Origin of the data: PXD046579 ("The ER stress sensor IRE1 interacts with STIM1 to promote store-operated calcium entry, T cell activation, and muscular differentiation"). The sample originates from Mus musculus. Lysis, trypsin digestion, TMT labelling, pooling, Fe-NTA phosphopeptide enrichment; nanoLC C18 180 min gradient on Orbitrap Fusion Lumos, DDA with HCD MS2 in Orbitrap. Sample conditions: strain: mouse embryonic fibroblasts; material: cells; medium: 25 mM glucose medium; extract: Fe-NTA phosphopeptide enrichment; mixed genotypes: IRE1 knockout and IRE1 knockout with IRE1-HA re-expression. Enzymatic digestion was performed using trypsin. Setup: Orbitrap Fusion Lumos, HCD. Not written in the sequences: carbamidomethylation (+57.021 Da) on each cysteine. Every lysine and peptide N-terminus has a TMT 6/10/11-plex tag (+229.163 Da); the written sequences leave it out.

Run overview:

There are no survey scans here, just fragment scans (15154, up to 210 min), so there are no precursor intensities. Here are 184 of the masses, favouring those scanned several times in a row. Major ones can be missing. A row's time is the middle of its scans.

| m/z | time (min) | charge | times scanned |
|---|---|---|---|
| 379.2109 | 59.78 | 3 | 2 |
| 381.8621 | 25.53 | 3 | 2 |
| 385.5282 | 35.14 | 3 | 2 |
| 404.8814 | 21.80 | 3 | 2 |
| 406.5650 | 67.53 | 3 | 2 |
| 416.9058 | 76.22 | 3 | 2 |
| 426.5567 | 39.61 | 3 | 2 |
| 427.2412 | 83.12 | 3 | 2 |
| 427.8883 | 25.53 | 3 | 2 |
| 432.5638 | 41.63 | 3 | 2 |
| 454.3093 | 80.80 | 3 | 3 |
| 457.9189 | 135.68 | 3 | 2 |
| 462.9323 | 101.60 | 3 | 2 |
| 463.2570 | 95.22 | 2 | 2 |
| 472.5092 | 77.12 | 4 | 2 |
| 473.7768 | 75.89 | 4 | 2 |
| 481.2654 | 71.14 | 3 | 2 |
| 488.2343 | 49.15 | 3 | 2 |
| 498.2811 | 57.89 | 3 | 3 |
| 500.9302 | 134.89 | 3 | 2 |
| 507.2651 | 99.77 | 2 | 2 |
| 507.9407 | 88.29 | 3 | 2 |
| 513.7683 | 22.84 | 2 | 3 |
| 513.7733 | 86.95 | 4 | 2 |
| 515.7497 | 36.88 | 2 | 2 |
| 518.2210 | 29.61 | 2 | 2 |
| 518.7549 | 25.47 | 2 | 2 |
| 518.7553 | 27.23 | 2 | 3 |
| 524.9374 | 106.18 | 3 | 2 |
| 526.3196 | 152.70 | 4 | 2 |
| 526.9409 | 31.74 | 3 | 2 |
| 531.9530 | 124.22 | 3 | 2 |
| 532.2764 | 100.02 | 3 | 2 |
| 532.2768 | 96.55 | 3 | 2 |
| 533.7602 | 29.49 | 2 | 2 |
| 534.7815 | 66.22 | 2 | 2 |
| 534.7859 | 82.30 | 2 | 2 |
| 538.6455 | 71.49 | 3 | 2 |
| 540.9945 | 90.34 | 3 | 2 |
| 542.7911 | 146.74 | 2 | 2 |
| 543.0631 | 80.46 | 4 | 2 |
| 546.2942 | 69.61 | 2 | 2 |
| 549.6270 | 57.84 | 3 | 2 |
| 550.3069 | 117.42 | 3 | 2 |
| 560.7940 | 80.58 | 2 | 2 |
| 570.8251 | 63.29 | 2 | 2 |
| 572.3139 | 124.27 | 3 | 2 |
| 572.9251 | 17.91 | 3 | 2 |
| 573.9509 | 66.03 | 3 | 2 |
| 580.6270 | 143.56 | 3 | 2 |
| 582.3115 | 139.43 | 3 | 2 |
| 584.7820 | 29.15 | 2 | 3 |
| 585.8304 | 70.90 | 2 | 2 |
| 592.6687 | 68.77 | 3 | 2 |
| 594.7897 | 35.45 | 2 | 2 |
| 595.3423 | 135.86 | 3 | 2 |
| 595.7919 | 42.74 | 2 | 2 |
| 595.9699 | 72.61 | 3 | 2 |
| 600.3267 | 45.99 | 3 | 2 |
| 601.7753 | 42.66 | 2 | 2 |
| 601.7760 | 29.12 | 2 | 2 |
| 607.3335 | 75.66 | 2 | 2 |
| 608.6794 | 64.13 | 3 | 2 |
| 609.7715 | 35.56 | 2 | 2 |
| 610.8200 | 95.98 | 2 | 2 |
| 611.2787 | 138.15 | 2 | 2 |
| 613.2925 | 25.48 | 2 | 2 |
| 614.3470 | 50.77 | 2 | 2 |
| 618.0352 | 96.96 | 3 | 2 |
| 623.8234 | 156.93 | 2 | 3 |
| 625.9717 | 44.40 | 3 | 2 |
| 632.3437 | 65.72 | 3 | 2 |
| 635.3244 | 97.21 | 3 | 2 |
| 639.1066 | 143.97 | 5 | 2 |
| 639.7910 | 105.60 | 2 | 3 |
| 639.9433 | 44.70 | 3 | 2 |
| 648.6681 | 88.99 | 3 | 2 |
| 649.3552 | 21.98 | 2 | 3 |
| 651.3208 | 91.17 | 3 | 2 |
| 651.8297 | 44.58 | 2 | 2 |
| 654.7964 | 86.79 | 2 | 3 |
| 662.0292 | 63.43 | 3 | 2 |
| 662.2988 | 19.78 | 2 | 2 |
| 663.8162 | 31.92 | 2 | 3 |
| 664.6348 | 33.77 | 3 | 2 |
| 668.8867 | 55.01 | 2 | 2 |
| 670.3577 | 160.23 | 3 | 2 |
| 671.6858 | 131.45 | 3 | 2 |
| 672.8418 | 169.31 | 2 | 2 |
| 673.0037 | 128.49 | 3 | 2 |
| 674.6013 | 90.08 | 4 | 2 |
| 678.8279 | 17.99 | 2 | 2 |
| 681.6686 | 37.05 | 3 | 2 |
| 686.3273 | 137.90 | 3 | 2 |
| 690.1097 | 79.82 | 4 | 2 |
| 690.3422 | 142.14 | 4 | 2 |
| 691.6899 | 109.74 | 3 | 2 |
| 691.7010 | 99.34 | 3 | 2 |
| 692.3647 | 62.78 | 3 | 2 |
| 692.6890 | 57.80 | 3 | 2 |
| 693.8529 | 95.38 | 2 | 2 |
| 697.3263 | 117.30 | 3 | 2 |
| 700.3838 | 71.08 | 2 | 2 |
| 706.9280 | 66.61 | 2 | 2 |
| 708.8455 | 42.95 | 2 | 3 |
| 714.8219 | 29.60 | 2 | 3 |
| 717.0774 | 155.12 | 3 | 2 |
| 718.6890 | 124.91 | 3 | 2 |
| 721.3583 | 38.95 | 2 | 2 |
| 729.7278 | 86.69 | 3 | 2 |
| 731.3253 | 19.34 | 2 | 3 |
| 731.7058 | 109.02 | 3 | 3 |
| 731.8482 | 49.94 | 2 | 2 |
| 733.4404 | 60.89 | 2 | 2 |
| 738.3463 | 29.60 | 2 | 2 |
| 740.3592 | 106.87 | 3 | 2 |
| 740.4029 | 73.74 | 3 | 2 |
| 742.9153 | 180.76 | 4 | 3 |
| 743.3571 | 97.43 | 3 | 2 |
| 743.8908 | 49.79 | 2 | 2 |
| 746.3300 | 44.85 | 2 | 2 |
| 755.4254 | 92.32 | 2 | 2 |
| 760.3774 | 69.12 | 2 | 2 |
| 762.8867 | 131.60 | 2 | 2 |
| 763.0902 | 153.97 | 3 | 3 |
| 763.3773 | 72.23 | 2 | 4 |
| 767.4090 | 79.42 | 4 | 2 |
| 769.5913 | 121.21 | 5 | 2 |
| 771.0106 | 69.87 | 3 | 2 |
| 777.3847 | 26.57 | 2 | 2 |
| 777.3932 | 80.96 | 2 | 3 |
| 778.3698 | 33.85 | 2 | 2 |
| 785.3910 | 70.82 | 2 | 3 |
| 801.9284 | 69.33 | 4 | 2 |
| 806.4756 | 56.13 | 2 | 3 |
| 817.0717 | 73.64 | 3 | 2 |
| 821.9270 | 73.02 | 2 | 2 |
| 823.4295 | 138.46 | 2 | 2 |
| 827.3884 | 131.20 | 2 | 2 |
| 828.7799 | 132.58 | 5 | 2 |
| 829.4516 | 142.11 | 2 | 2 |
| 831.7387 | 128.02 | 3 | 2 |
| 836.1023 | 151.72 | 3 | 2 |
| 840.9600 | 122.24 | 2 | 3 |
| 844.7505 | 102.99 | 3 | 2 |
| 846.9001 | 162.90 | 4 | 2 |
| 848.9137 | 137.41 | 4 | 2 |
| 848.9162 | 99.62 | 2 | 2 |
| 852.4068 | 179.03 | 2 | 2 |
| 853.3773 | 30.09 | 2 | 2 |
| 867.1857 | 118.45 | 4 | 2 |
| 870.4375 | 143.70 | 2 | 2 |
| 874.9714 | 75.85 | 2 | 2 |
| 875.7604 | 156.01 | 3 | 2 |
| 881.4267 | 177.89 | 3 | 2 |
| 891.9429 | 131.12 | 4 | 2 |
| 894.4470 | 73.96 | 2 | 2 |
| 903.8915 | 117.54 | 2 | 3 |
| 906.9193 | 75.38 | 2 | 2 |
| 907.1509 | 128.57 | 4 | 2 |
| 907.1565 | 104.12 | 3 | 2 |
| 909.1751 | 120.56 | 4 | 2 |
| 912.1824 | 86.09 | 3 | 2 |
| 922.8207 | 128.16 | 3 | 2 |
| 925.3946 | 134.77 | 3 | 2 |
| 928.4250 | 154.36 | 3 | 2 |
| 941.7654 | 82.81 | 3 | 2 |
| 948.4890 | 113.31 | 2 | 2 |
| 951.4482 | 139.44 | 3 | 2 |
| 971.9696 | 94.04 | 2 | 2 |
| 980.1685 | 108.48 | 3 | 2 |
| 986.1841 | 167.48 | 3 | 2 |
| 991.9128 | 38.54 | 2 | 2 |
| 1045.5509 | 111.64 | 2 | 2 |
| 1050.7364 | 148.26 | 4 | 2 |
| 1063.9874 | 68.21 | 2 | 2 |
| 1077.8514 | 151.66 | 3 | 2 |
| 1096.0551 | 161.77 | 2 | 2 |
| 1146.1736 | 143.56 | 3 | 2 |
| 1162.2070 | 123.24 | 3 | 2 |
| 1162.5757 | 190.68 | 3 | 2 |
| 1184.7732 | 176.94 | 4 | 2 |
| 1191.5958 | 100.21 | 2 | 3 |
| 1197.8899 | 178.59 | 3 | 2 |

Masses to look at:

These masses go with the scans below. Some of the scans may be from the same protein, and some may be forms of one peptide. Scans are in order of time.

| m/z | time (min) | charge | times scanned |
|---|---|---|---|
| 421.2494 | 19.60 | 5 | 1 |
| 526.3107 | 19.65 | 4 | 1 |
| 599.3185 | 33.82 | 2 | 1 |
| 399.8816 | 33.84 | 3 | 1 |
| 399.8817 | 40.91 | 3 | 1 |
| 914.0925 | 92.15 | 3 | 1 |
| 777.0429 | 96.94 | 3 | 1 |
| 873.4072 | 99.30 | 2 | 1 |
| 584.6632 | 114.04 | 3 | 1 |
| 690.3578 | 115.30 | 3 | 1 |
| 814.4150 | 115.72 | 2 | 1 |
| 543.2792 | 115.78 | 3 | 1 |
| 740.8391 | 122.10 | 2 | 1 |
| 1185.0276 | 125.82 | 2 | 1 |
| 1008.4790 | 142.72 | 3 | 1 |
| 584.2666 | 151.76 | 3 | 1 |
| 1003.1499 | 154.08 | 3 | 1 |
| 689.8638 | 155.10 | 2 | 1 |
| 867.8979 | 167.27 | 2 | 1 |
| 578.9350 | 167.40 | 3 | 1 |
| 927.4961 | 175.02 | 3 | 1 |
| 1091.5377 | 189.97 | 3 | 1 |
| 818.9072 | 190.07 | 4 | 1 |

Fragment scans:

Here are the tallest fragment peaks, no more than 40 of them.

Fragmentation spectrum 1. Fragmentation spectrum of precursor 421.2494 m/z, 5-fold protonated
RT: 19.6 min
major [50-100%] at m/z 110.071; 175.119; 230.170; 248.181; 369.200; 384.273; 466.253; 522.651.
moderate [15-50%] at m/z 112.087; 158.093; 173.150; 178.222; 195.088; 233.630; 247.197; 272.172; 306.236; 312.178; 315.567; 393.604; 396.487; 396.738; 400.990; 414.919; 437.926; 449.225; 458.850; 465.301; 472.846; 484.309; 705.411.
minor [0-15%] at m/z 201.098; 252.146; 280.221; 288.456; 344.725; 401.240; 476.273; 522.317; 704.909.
Proposed peptide: KKPHTNGDAPGHR
How sure: 0.99
Assigned peaks: 110.071: immonium H, 112.087: immonium R-17, 158.093: y1-17, 175.119: y1, 195.088: internal GH, 230.170: intact tag, 233.630: y4^2, 312.178: y2, 315.567: b2^3, 369.200: y3, 393.604: b4^3, 449.225: y4-17, 465.301: b6^3, 466.253: y4, 472.846: b2^2, 484.309: b7^3, 522.651: b8^3

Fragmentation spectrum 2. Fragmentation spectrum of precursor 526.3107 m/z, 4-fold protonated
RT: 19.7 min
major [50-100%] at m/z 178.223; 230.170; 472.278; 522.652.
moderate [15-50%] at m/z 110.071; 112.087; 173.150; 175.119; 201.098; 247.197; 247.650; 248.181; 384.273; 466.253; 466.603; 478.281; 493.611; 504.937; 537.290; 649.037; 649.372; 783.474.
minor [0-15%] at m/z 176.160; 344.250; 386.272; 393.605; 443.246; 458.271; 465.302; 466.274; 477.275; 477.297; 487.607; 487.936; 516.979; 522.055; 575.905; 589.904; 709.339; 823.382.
Same neutral mass as scan 1, in a different charge state and at about the same time. Shared peaks include that scan's b4^3, b6^3, b8^3, y1 and y4.
Proposed peptide: KKPHTNGDAPGHR
How sure: 0.99
Assigned peaks: 110.071: immonium H, 112.087: immonium R-17, 175.119: y1, 230.170: intact tag, 393.605: b4^3, 465.302: b6^3, 466.253: y4, 522.055: prec-17^4, 522.652: b8^3, 537.290: y5, 589.904: b4^2, 709.339: y7, 783.474: b8^2, 823.382: y8

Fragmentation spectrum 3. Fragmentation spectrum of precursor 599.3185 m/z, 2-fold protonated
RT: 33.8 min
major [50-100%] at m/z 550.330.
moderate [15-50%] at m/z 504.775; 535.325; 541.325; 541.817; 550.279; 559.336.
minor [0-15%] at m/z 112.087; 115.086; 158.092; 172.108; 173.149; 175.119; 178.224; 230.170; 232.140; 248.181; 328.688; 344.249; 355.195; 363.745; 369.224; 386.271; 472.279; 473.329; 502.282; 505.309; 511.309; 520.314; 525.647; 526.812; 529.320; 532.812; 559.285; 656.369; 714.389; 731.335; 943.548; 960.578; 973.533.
Proposed peptide: RNSS(ph)LVGR
How sure: 0.65
Could also be: RNS(ph)SLVGR (0.35)
Assigned peaks (top candidate): 112.087: immonium R-17, 158.092: y1-17, 175.119: y1, 230.170: intact tag, 232.140: y2, 328.688: b4-98^2, 386.271: b1, 550.330: prec-98^2, 656.369: b4-98, 714.389: y7-98

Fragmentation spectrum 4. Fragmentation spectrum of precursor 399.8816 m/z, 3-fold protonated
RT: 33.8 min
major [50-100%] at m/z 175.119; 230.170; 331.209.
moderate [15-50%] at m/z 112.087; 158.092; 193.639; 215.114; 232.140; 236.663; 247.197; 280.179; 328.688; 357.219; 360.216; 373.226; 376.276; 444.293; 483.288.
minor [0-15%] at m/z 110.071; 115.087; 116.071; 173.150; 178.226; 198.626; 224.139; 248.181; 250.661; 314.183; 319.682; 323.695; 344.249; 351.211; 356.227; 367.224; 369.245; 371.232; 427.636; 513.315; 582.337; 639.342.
Proposed peptide: RNSS(ph)LVGR
How sure: 0.95
Assigned peaks: 112.087: immonium R-17, 158.092: y1-17, 175.119: y1, 193.639: b1^2, 215.114: y2-17, 230.170: intact tag, 232.140: y2, 250.661: b2^2, 314.183: y3-17, 328.688: b4-98^2, 331.209: y3, 367.224: prec-98^3, 444.293: y4, 483.288: b2-17, 513.315: y5-98

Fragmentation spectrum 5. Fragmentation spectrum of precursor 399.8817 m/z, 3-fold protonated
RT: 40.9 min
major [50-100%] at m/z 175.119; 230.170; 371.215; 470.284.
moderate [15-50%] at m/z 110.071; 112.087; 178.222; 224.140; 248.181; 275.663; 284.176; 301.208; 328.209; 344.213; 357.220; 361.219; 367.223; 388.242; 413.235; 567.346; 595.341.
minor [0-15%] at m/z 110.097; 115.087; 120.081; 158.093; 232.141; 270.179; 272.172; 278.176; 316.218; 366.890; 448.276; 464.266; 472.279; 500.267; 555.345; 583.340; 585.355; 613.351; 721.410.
Proposed peptide: NS(ph)SLVGRR
How sure: 0.75
Could also be: NSS(ph)LVGRR (0.25)
Assigned peaks (top candidate): 112.087: immonium R-17, 158.093: y1-17, 175.119: y1, 230.170: intact tag, 270.179: internal LVG, 316.218: a1, 344.213: b1, 367.223: prec-98^3, 371.215: y3-17, 388.242: y3, 413.235: b2-98, 470.284: y4-17, 500.267: b3-98, 613.351: b4-98

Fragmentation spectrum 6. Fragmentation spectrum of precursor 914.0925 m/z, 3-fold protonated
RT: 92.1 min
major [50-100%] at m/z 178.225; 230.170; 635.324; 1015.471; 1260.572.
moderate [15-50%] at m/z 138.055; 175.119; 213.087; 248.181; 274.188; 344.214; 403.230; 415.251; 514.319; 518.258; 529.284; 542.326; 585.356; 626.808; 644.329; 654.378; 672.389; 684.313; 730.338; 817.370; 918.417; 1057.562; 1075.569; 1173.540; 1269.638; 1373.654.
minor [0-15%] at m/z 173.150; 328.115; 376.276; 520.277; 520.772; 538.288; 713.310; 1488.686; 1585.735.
Proposed peptide: S(ph)RSLSNSNPDISGTPTSPDDEVR
How sure: 0.30
Could also be: SRS(ph)LSNSNPDISGTPTSPDDEVR (0.25); SRSLSNS(ph)NPDISGTPTSPDDEVR (0.25); SRSLS(ph)NSNPDISGTPTSPDDEVR (0.15)
Assigned peaks (top candidate): 175.119: y1, 213.087: internal PD, 230.170: intact tag, 274.188: y2, 328.115: internal PDD, 403.230: y3, 518.258: y4, 529.284: b8-98^2, 542.326: b3-98, 635.324: b10-98^2, 684.313: b10^2, 713.310: y6-17, 730.338: y6, 817.370: y7, 918.417: y8, 1015.471: y9, 1057.562: b8-98, 1173.540: y11, 1260.572: y12, 1269.638: b10-98, 1373.654: y13, 1488.686: y14, 1585.735: y15

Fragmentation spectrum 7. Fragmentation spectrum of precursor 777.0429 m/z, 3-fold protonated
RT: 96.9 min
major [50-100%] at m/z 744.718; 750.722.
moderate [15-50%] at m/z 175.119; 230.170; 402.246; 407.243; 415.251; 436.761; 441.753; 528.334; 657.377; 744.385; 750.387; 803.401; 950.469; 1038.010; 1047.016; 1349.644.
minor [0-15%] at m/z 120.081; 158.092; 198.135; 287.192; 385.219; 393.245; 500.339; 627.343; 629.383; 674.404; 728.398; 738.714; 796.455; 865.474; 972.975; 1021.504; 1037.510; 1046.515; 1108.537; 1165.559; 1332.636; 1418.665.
Proposed peptide: GQLERS(ph)PSGSAFGSQENLR
How sure: 0.99
Assigned peaks: 120.081: immonium F, 158.092: y1-17, 175.119: y1, 230.170: intact tag, 287.192: b1, 385.219: y3-17, 402.246: y3, 407.243: b5^2, 415.251: b2, 441.753: b6-98^2, 500.339: a3, 528.334: b3, 629.383: a4, 657.377: b4, 744.385: prec-98^3, 796.455: b5-17, 803.401: y7, 950.469: y8, 972.975: y18-98^2, 1021.504: y9, 1108.537: y10, 1165.559: y11, 1349.644: y13, 1418.665: y14-98

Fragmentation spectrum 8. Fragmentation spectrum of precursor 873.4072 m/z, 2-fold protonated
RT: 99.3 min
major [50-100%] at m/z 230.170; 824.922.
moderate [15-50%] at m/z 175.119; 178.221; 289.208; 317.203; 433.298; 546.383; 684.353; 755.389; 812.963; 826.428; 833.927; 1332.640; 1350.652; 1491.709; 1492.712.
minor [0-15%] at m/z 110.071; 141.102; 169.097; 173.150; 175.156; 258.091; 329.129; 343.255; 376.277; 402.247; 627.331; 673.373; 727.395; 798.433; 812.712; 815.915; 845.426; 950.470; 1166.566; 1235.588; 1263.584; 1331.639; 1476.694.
Relative to scan 7, this peptide measures about 583.31 Da lighter. Recurring here: that scan's y1, y3 and y8.
Proposed peptide: SPSGS(ph)AFGSQENLR
How sure: 0.60
Could also be: SPS(ph)GSAFGSQENLR (0.25)
Assigned peaks (top candidate): 175.119: y1, 230.170: intact tag, 289.208: a1, 317.203: b1, 402.247: y3, 627.331: b5-98, 845.426: b7-98, 950.470: y8, 1331.639: y13-98

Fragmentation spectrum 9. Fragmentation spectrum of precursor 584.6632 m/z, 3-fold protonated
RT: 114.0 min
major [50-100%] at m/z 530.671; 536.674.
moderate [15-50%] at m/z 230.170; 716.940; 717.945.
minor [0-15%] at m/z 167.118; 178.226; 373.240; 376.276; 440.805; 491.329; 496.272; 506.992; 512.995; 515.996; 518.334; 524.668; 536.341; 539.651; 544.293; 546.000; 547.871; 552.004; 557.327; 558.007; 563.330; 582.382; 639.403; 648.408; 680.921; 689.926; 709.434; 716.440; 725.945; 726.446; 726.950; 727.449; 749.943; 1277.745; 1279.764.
Proposed peptide: M(ox)NS(ph)LTFKK
How sure: 0.90
Assigned peaks: 230.170: intact tag, 376.276: y1, 440.805: y3^2, 491.329: y4^2, 547.871: y5^2, 552.004: prec-98^3, 563.330: prec-64^3, 582.382: y6-98^2, 639.403: y7-98^2

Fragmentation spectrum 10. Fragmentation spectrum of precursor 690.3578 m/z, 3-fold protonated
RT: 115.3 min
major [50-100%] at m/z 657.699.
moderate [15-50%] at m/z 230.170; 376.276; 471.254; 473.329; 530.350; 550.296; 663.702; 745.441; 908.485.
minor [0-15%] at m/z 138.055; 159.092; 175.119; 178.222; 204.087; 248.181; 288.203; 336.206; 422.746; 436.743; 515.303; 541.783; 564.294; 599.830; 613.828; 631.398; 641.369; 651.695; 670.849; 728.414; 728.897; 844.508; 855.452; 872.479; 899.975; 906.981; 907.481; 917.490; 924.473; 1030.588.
Proposed peptide: GLDRSNS(ph)WVNTGPK
How sure: 0.99
Assigned peaks: 159.092: immonium W, 230.170: intact tag, 336.206: b4^2, 376.276: y1, 436.743: b6^2, 471.254: b7-98^2, 473.329: y2, 515.303: b3, 530.350: y3, 564.294: b8-98^2, 613.828: b9-98^2, 631.398: y4, 657.699: prec-98^3, 670.849: b10-98^2, 728.414: y5-17, 728.897: y11-98^2, 745.441: y5, 844.508: y6, 855.452: b6-17, 872.479: b6, 1030.588: y7

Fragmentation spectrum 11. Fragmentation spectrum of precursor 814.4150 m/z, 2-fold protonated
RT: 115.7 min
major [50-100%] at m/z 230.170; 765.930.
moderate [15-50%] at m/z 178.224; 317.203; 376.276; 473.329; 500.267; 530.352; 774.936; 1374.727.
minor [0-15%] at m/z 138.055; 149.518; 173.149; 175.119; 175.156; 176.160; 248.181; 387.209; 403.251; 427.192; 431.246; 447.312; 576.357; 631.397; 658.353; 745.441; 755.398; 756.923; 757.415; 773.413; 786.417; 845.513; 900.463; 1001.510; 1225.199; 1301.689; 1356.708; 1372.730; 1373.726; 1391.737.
Compared with scan 10, the neutral mass is about 441.24 Da lighter. The peaks in common include that scan's y1, y2, y3, y4 and y5. Moved by the same mass: scan 10's b6 to 431.246 (b2 here).
Proposed peptide: SNS(ph)WVNTGPK
How sure: 0.99
Assigned peaks: 230.170: intact tag, 317.203: b1, 376.276: y1, 403.251: a2, 431.246: b2, 473.329: y2, 500.267: b3-98, 530.352: y3, 631.397: y4, 745.441: y5

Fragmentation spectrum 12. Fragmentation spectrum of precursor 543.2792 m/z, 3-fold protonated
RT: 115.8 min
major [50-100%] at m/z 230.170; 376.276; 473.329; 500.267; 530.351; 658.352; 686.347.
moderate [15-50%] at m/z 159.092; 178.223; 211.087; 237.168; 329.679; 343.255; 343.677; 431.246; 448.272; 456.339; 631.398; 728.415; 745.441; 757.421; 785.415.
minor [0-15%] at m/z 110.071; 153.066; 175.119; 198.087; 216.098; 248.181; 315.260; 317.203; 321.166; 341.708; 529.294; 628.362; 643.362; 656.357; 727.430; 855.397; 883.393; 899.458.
The same neutral mass as scan 11, at another charge and at about the same time. The peaks in common include scan 11's b1, b2, y1, y2, y3, y4 and y5.
Proposed peptide: SNS(ph)WVNTGPK
How sure: 0.99
Assigned peaks: 159.092: immonium W, 198.087: internal NT-18, 216.098: internal NT, 230.170: intact tag, 237.168: y2^2, 317.203: b1, 376.276: y1, 431.246: b2, 473.329: y2, 500.267: b3-98, 530.351: y3, 631.398: y4, 686.347: b4-98, 727.430: y5-18, 728.415: y5-17, 745.441: y5, 785.415: b5-98, 855.397: a5, 883.393: b5, 899.458: b6-98

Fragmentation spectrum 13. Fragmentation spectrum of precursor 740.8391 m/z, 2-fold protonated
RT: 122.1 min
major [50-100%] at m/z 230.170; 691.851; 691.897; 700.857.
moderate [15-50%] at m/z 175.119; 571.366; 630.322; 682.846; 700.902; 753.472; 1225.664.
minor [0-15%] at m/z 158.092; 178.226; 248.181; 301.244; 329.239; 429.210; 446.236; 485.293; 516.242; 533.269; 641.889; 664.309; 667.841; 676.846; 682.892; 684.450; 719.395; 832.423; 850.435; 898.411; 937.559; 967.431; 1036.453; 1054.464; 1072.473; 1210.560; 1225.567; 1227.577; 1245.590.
Proposed peptide: VSS(ph)FSMPSSSR
How sure: 0.85
Could also be: VS(ph)SFSMPSSSR (0.10); VSSFS(ph)MPSSSR (0.05)
Assigned peaks (top candidate): 158.092: y1-17, 175.119: y1, 230.170: intact tag, 301.244: a1, 329.239: b1, 485.293: b3-98, 516.242: y5-17, 533.269: y5, 664.309: y6, 691.851: prec-98^2, 719.395: b5-98, 850.435: b6-98, 898.411: y8, 967.431: y9-98, 1054.464: y10-98

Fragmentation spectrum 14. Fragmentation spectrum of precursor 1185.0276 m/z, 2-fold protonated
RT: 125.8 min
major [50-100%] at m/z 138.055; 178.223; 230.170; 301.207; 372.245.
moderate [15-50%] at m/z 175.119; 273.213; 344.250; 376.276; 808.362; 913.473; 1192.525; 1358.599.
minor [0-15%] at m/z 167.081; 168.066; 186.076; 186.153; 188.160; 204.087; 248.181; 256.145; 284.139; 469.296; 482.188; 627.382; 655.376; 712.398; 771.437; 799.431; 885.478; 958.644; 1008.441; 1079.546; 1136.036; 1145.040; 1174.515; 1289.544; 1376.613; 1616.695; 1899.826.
Proposed peptide: AAPWGSNPS(ph)PSAESTQAMDR
How sure: 0.98
Assigned peaks: 175.119: y1, 230.170: intact tag, 256.145: internal PW-28, 273.213: a1, 284.139: internal PW, 301.207: b1, 344.250: a2, 372.245: b2, 469.296: b3, 627.382: a4, 655.376: b4, 712.398: b5, 771.437: a6, 799.431: b6, 808.362: y7, 885.478: a7, 913.473: b7, 1008.441: y9, 1079.546: b9-98, 1136.036: prec-98^2, 1174.515: y11-18, 1192.525: y11, 1358.599: y13-98, 1616.695: y16-98, 1899.826: y18-98

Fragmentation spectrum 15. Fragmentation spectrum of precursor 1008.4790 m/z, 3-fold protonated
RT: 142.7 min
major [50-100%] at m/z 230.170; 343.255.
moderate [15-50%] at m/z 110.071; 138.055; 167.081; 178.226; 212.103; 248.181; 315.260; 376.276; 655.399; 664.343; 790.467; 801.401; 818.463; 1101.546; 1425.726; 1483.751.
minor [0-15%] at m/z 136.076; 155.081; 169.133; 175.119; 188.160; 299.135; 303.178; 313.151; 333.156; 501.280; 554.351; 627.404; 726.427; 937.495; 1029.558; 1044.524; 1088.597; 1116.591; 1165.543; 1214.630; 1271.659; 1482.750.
Proposed peptide: LPNTYPNSPS(ph)PGPGGLGGSVHYATM(ox)AR
How sure: 0.75
Could also be: LPNTYPNSPSPGPGGLGGSVHY(ph)ATM(ox)AR (0.05)
Assigned peaks (top candidate): 110.071: immonium H, 136.076: immonium Y, 175.119: y1, 212.103: internal GPG, 230.170: intact tag, 299.135: internal PNS, 313.151: internal PNT, 315.260: a1, 343.255: b1, 501.280: y5-64, 554.351: b3, 627.404: a4, 655.399: b4, 664.343: y6-64, 790.467: a5, 801.401: y7-64, 818.463: b5, 1029.558: b7, 1044.524: y10-64, 1088.597: a8, 1101.546: y11-64, 1116.591: b8, 1165.543: y11, 1214.630: y12-64, 1271.659: y13-64, 1425.726: y15-64, 1482.750: y16-64, 1483.751: y16-64+i

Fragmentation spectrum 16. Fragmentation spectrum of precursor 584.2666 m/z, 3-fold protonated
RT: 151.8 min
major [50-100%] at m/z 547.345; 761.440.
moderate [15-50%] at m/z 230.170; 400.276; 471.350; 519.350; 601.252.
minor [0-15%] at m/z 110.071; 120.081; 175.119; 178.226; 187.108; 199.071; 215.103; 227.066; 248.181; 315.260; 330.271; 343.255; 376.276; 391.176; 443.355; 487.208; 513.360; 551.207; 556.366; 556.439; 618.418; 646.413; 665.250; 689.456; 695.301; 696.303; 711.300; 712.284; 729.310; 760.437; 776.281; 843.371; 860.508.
Proposed peptide: LGFVDVQNCM(ox)S(ph)R
How sure: 0.99
Assigned peaks: 120.081: immonium F, 175.119: y1, 187.108: internal VD-28, 215.103: internal VD, 230.170: intact tag, 315.260: a1, 343.255: b1, 391.176: y3-98, 400.276: b2, 519.350: a3, 547.345: b3, 551.207: y4-98, 618.418: a4, 646.413: b4, 665.250: y5-98, 761.440: b5, 860.508: b6

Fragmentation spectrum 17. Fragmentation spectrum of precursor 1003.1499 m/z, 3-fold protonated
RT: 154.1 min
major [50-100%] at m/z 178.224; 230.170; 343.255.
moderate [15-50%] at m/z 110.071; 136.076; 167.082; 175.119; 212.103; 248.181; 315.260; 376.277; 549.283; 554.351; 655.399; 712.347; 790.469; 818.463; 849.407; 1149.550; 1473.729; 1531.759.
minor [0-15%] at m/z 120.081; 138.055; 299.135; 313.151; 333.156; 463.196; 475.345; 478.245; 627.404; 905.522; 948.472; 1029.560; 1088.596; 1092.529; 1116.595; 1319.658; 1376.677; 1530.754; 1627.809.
Proposed peptide: LPNTYPNSPS(ph)PGPGGLGGSVHYATMAR
How sure: 0.90
Could also be: LPNTYPNS(ph)PSPGPGGLGGSVHYATMAR (0.05)
Assigned peaks (top candidate): 110.071: immonium H, 136.076: immonium Y, 175.119: y1, 212.103: internal PN, 230.170: intact tag, 299.135: internal PNS, 313.151: internal PNT, 315.260: a1, 343.255: b1, 478.245: y4, 549.283: y5, 554.351: b3, 627.404: a4, 655.399: b4, 712.347: y6, 790.469: a5, 818.463: b5, 849.407: y7, 948.472: y8, 1029.560: b7, 1088.596: a8, 1092.529: y10, 1116.595: b8, 1149.550: y11, 1319.658: y13, 1376.677: y14, 1473.729: y15, 1530.754: y16, 1531.759: y16+i, 1627.809: y17

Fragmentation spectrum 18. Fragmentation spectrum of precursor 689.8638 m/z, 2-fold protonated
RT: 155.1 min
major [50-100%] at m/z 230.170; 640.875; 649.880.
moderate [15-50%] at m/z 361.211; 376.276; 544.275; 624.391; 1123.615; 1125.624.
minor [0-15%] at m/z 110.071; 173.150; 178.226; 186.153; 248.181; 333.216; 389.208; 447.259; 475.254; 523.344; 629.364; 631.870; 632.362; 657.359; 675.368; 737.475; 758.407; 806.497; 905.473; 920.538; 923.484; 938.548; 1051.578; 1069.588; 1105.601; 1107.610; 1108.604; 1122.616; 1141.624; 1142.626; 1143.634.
Proposed peptide: MNS(ph)LTFK
How sure: 0.99
Assigned peaks: 230.170: intact tag, 333.216: a1, 361.211: b1, 376.276: y1, 447.259: a2, 475.254: b2, 523.344: y2, 544.275: b3-98, 624.391: y3, 640.875: prec-98^2, 657.359: b4-98, 737.475: y4, 758.407: b5-98, 806.497: y5-98, 905.473: b6-98, 920.538: y6-98

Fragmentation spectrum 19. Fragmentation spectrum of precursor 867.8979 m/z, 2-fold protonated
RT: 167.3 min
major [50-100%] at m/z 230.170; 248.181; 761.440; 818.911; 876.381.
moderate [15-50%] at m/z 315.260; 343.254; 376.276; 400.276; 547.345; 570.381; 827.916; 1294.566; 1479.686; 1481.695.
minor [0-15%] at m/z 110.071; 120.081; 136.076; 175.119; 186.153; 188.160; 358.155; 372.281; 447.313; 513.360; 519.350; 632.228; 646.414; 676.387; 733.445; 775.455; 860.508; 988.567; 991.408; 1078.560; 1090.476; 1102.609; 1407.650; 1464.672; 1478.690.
Compared with scan 16, this peptide measures about 16.00 Da lighter. Shared peaks include scan 16's b1, b2, b3, b4, b5, b6 and y1.
Proposed peptide: LGFVDVQNCMS(ph)R
How sure: 0.99
Assigned peaks: 120.081: immonium F, 175.119: y1, 230.170: intact tag, 315.260: a1, 343.254: b1, 372.281: a2, 400.276: b2, 519.350: a3, 547.345: b3, 646.414: b4, 733.445: a5, 761.440: b5, 818.911: prec-98^2, 860.508: b6, 876.381: y7-98, 988.567: b7, 991.408: y8-98, 1090.476: y9-98, 1102.609: b8, 1294.566: y11-98

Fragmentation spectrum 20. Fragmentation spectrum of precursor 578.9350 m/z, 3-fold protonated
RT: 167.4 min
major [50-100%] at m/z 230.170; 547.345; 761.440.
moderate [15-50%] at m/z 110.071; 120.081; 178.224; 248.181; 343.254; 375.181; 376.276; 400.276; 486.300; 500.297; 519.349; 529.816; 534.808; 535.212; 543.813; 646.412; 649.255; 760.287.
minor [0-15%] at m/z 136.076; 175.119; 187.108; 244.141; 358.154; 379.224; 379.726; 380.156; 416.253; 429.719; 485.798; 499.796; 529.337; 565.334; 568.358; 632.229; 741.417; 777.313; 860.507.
The same neutral mass as scan 19, at another charge and at about the same time. Recurring here: that scan's b1, b2, b3, b4, b5, b6 and y1.
Proposed peptide: LGFVDVQNCMS(ph)R
How sure: 0.99
Assigned peaks: 120.081: immonium F, 175.119: y1, 230.170: intact tag, 244.141: y2-98, 343.254: b1, 375.181: y3-98, 400.276: b2, 519.349: a3, 529.337: b3-18, 535.212: y4-98, 547.345: b3, 646.412: b4, 649.255: y5-98, 761.440: b5, 777.313: y6-98, 860.507: b6

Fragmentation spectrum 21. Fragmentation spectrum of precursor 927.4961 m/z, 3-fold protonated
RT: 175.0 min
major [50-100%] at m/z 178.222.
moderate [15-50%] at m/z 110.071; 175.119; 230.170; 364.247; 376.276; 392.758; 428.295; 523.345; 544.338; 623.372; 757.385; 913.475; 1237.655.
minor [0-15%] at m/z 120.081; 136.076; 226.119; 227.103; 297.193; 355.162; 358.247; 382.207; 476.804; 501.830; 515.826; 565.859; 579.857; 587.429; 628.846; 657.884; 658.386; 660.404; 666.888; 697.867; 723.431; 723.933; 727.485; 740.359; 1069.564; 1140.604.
Proposed peptide: KQS(ph)VFGASSLPAGVGVPEQLDR
How sure: 0.99
Assigned peaks: 120.081: immonium F, 175.119: y1, 226.119: internal PAG, 227.103: internal PE, 230.170: intact tag, 355.162: internal PEQ, 358.247: b2^2, 382.207: internal PAGVG, 392.758: b3-98^2, 515.826: b5-98^2, 544.338: b6-98^2, 579.857: b7-98^2, 587.429: b1, 623.372: b8-98^2, 628.846: b7^2, 666.888: b9-98^2, 723.431: b10-98^2, 723.933: b10-98^2+i, 740.359: y6-17, 757.385: y6, 913.475: y8, 1069.564: y10, 1140.604: y11, 1237.655: y12

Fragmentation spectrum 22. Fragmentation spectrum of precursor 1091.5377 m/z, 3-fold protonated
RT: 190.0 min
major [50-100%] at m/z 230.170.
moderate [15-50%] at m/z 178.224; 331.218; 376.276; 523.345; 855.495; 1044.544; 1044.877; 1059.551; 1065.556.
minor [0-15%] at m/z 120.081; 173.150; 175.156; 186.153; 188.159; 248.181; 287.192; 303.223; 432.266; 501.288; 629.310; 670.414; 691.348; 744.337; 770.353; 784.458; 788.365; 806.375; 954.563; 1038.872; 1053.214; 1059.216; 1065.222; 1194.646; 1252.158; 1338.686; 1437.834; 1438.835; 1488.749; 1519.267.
Proposed peptide: TTSGDDACNLTS(ph)FRPATLTVANFFK
How sure: 0.55
Could also be: TTSGDDACNLT(ph)SFRPATLTVANFFK (0.30)
Assigned peaks (top candidate): 120.081: immonium F, 230.170: intact tag, 303.223: a1, 331.218: b1, 376.276: y1, 432.266: b2, 501.288: b3-18, 523.345: y2, 670.414: y3, 691.348: b5, 784.458: y4, 788.365: b6-18, 806.375: b6, 855.495: y5, 954.563: y6, 1437.834: y11, 1438.835: y11+i

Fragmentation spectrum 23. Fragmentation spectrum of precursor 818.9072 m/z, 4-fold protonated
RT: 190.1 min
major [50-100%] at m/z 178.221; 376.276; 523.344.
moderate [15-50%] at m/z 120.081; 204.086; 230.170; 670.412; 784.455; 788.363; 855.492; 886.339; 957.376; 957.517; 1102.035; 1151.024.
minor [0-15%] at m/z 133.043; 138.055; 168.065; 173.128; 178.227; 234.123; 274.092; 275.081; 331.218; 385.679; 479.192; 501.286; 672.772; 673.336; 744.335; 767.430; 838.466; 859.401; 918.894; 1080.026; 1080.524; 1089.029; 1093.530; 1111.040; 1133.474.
Proposed peptide: TTS(ph)GDDACNLTSFRPATLTVANFFK
How sure: 0.50
Could also be: TT(ph)SGDDACNLTSFRPATLTVANFFK (0.45)
Assigned peaks (top candidate): 120.081: immonium F, 133.043: immonium C(cam), 230.170: intact tag, 275.081: internal CN, 331.218: b1, 376.276: y1, 501.286: b3-98, 523.344: y2, 670.412: y3, 673.336: b5-98, 767.430: y4-17, 784.455: y4, 788.363: b6-98, 838.466: y5-17, 855.492: y5, 859.401: b7-98, 886.339: b6, 957.376: b7, 1111.040: b19-98^2, 1133.474: b9-98, 1151.024: b19-18^2

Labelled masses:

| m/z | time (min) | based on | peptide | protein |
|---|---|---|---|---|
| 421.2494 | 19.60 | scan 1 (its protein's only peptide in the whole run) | KKPHTNGDAPGHR | Tbc1d15 (rests on one peptide) |
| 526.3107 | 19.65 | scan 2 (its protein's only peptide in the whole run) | KKPHTNGDAPGHR | Tbc1d15 (rests on one peptide) |
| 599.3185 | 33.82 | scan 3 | RNSS(ph)LVGR (site uncertain) | Dock7 |
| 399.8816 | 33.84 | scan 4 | RNSS(ph)LVGR | Dock7 |
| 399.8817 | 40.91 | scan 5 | NS(ph)SLVGRR (site uncertain) | Dock7 |
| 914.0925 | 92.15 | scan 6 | S(ph)RSLSNSNPDISGTPTSPDDEVR (site uncertain) | Dock7 |
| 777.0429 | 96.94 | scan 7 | GQLERS(ph)PSGSAFGSQENLR | Dock7 |
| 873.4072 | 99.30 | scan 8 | SPSGS(ph)AFGSQENLR (site uncertain) | Dock7 |
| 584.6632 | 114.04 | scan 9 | M(ox)NS(ph)LTFKK | Dock7 |
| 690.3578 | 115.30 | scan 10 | GLDRSNS(ph)WVNTGPK | Dock7 |
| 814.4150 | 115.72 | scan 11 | SNS(ph)WVNTGPK | Dock7 |
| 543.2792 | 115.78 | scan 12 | SNS(ph)WVNTGPK | Dock7 |
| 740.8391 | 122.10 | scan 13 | VSS(ph)FSMPSSSR (site uncertain) | Itpr3 |
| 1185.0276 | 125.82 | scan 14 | AAPWGSNPS(ph)PSAESTQAMDR | Dock7 |
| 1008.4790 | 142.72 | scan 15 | LPNTYPNSPS(ph)PGPGGLGGSVHYATM(ox)AR (uncertain) | Dock7, if the peptide is right |
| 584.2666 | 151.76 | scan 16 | LGFVDVQNCM(ox)S(ph)R | Itpr3 |
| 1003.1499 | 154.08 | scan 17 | LPNTYPNSPS(ph)PGPGGLGGSVHYATMAR (site uncertain) | Dock7 |
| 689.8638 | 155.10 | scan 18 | MNS(ph)LTFK | Dock7 |
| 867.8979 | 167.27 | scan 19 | LGFVDVQNCMS(ph)R | Itpr3 |
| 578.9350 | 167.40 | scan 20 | LGFVDVQNCMS(ph)R | Itpr3 |
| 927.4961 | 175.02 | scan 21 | KQS(ph)VFGASSLPAGVGVPEQLDR | Itpr3 |
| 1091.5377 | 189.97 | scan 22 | TTSGDDACNLTS(ph)FRPATLTVANFFK (site uncertain) | Dock7 |
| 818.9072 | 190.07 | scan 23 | TTS(ph)GDDACNLTSFRPATLTVANFFK (site uncertain) | Dock7 |

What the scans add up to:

- Scans 3, 4, 5, 6, 7, 8, 9, 10, 11, 12, 14, 17, 18, 22 and 23: 12 peptides of Dedicator of cytokinesis protein 7 (Dock7, Q8R1A4). These scans cover residues 437-445, 450-474, 855-881, 894-916, 923-956, 1380-1387 and 1415-1433 of its 2130 residues. Scan 15 may belong here too.
- Scans 13, 16, 19, 20 and 21: 3 peptides of Inositol 1,4,5-trisphosphate-gated calcium channel ITPR3 (Itpr3, P70227). These scans cover residues 932-953, 1830-1840 and 2659-2670 of its 2670 residues.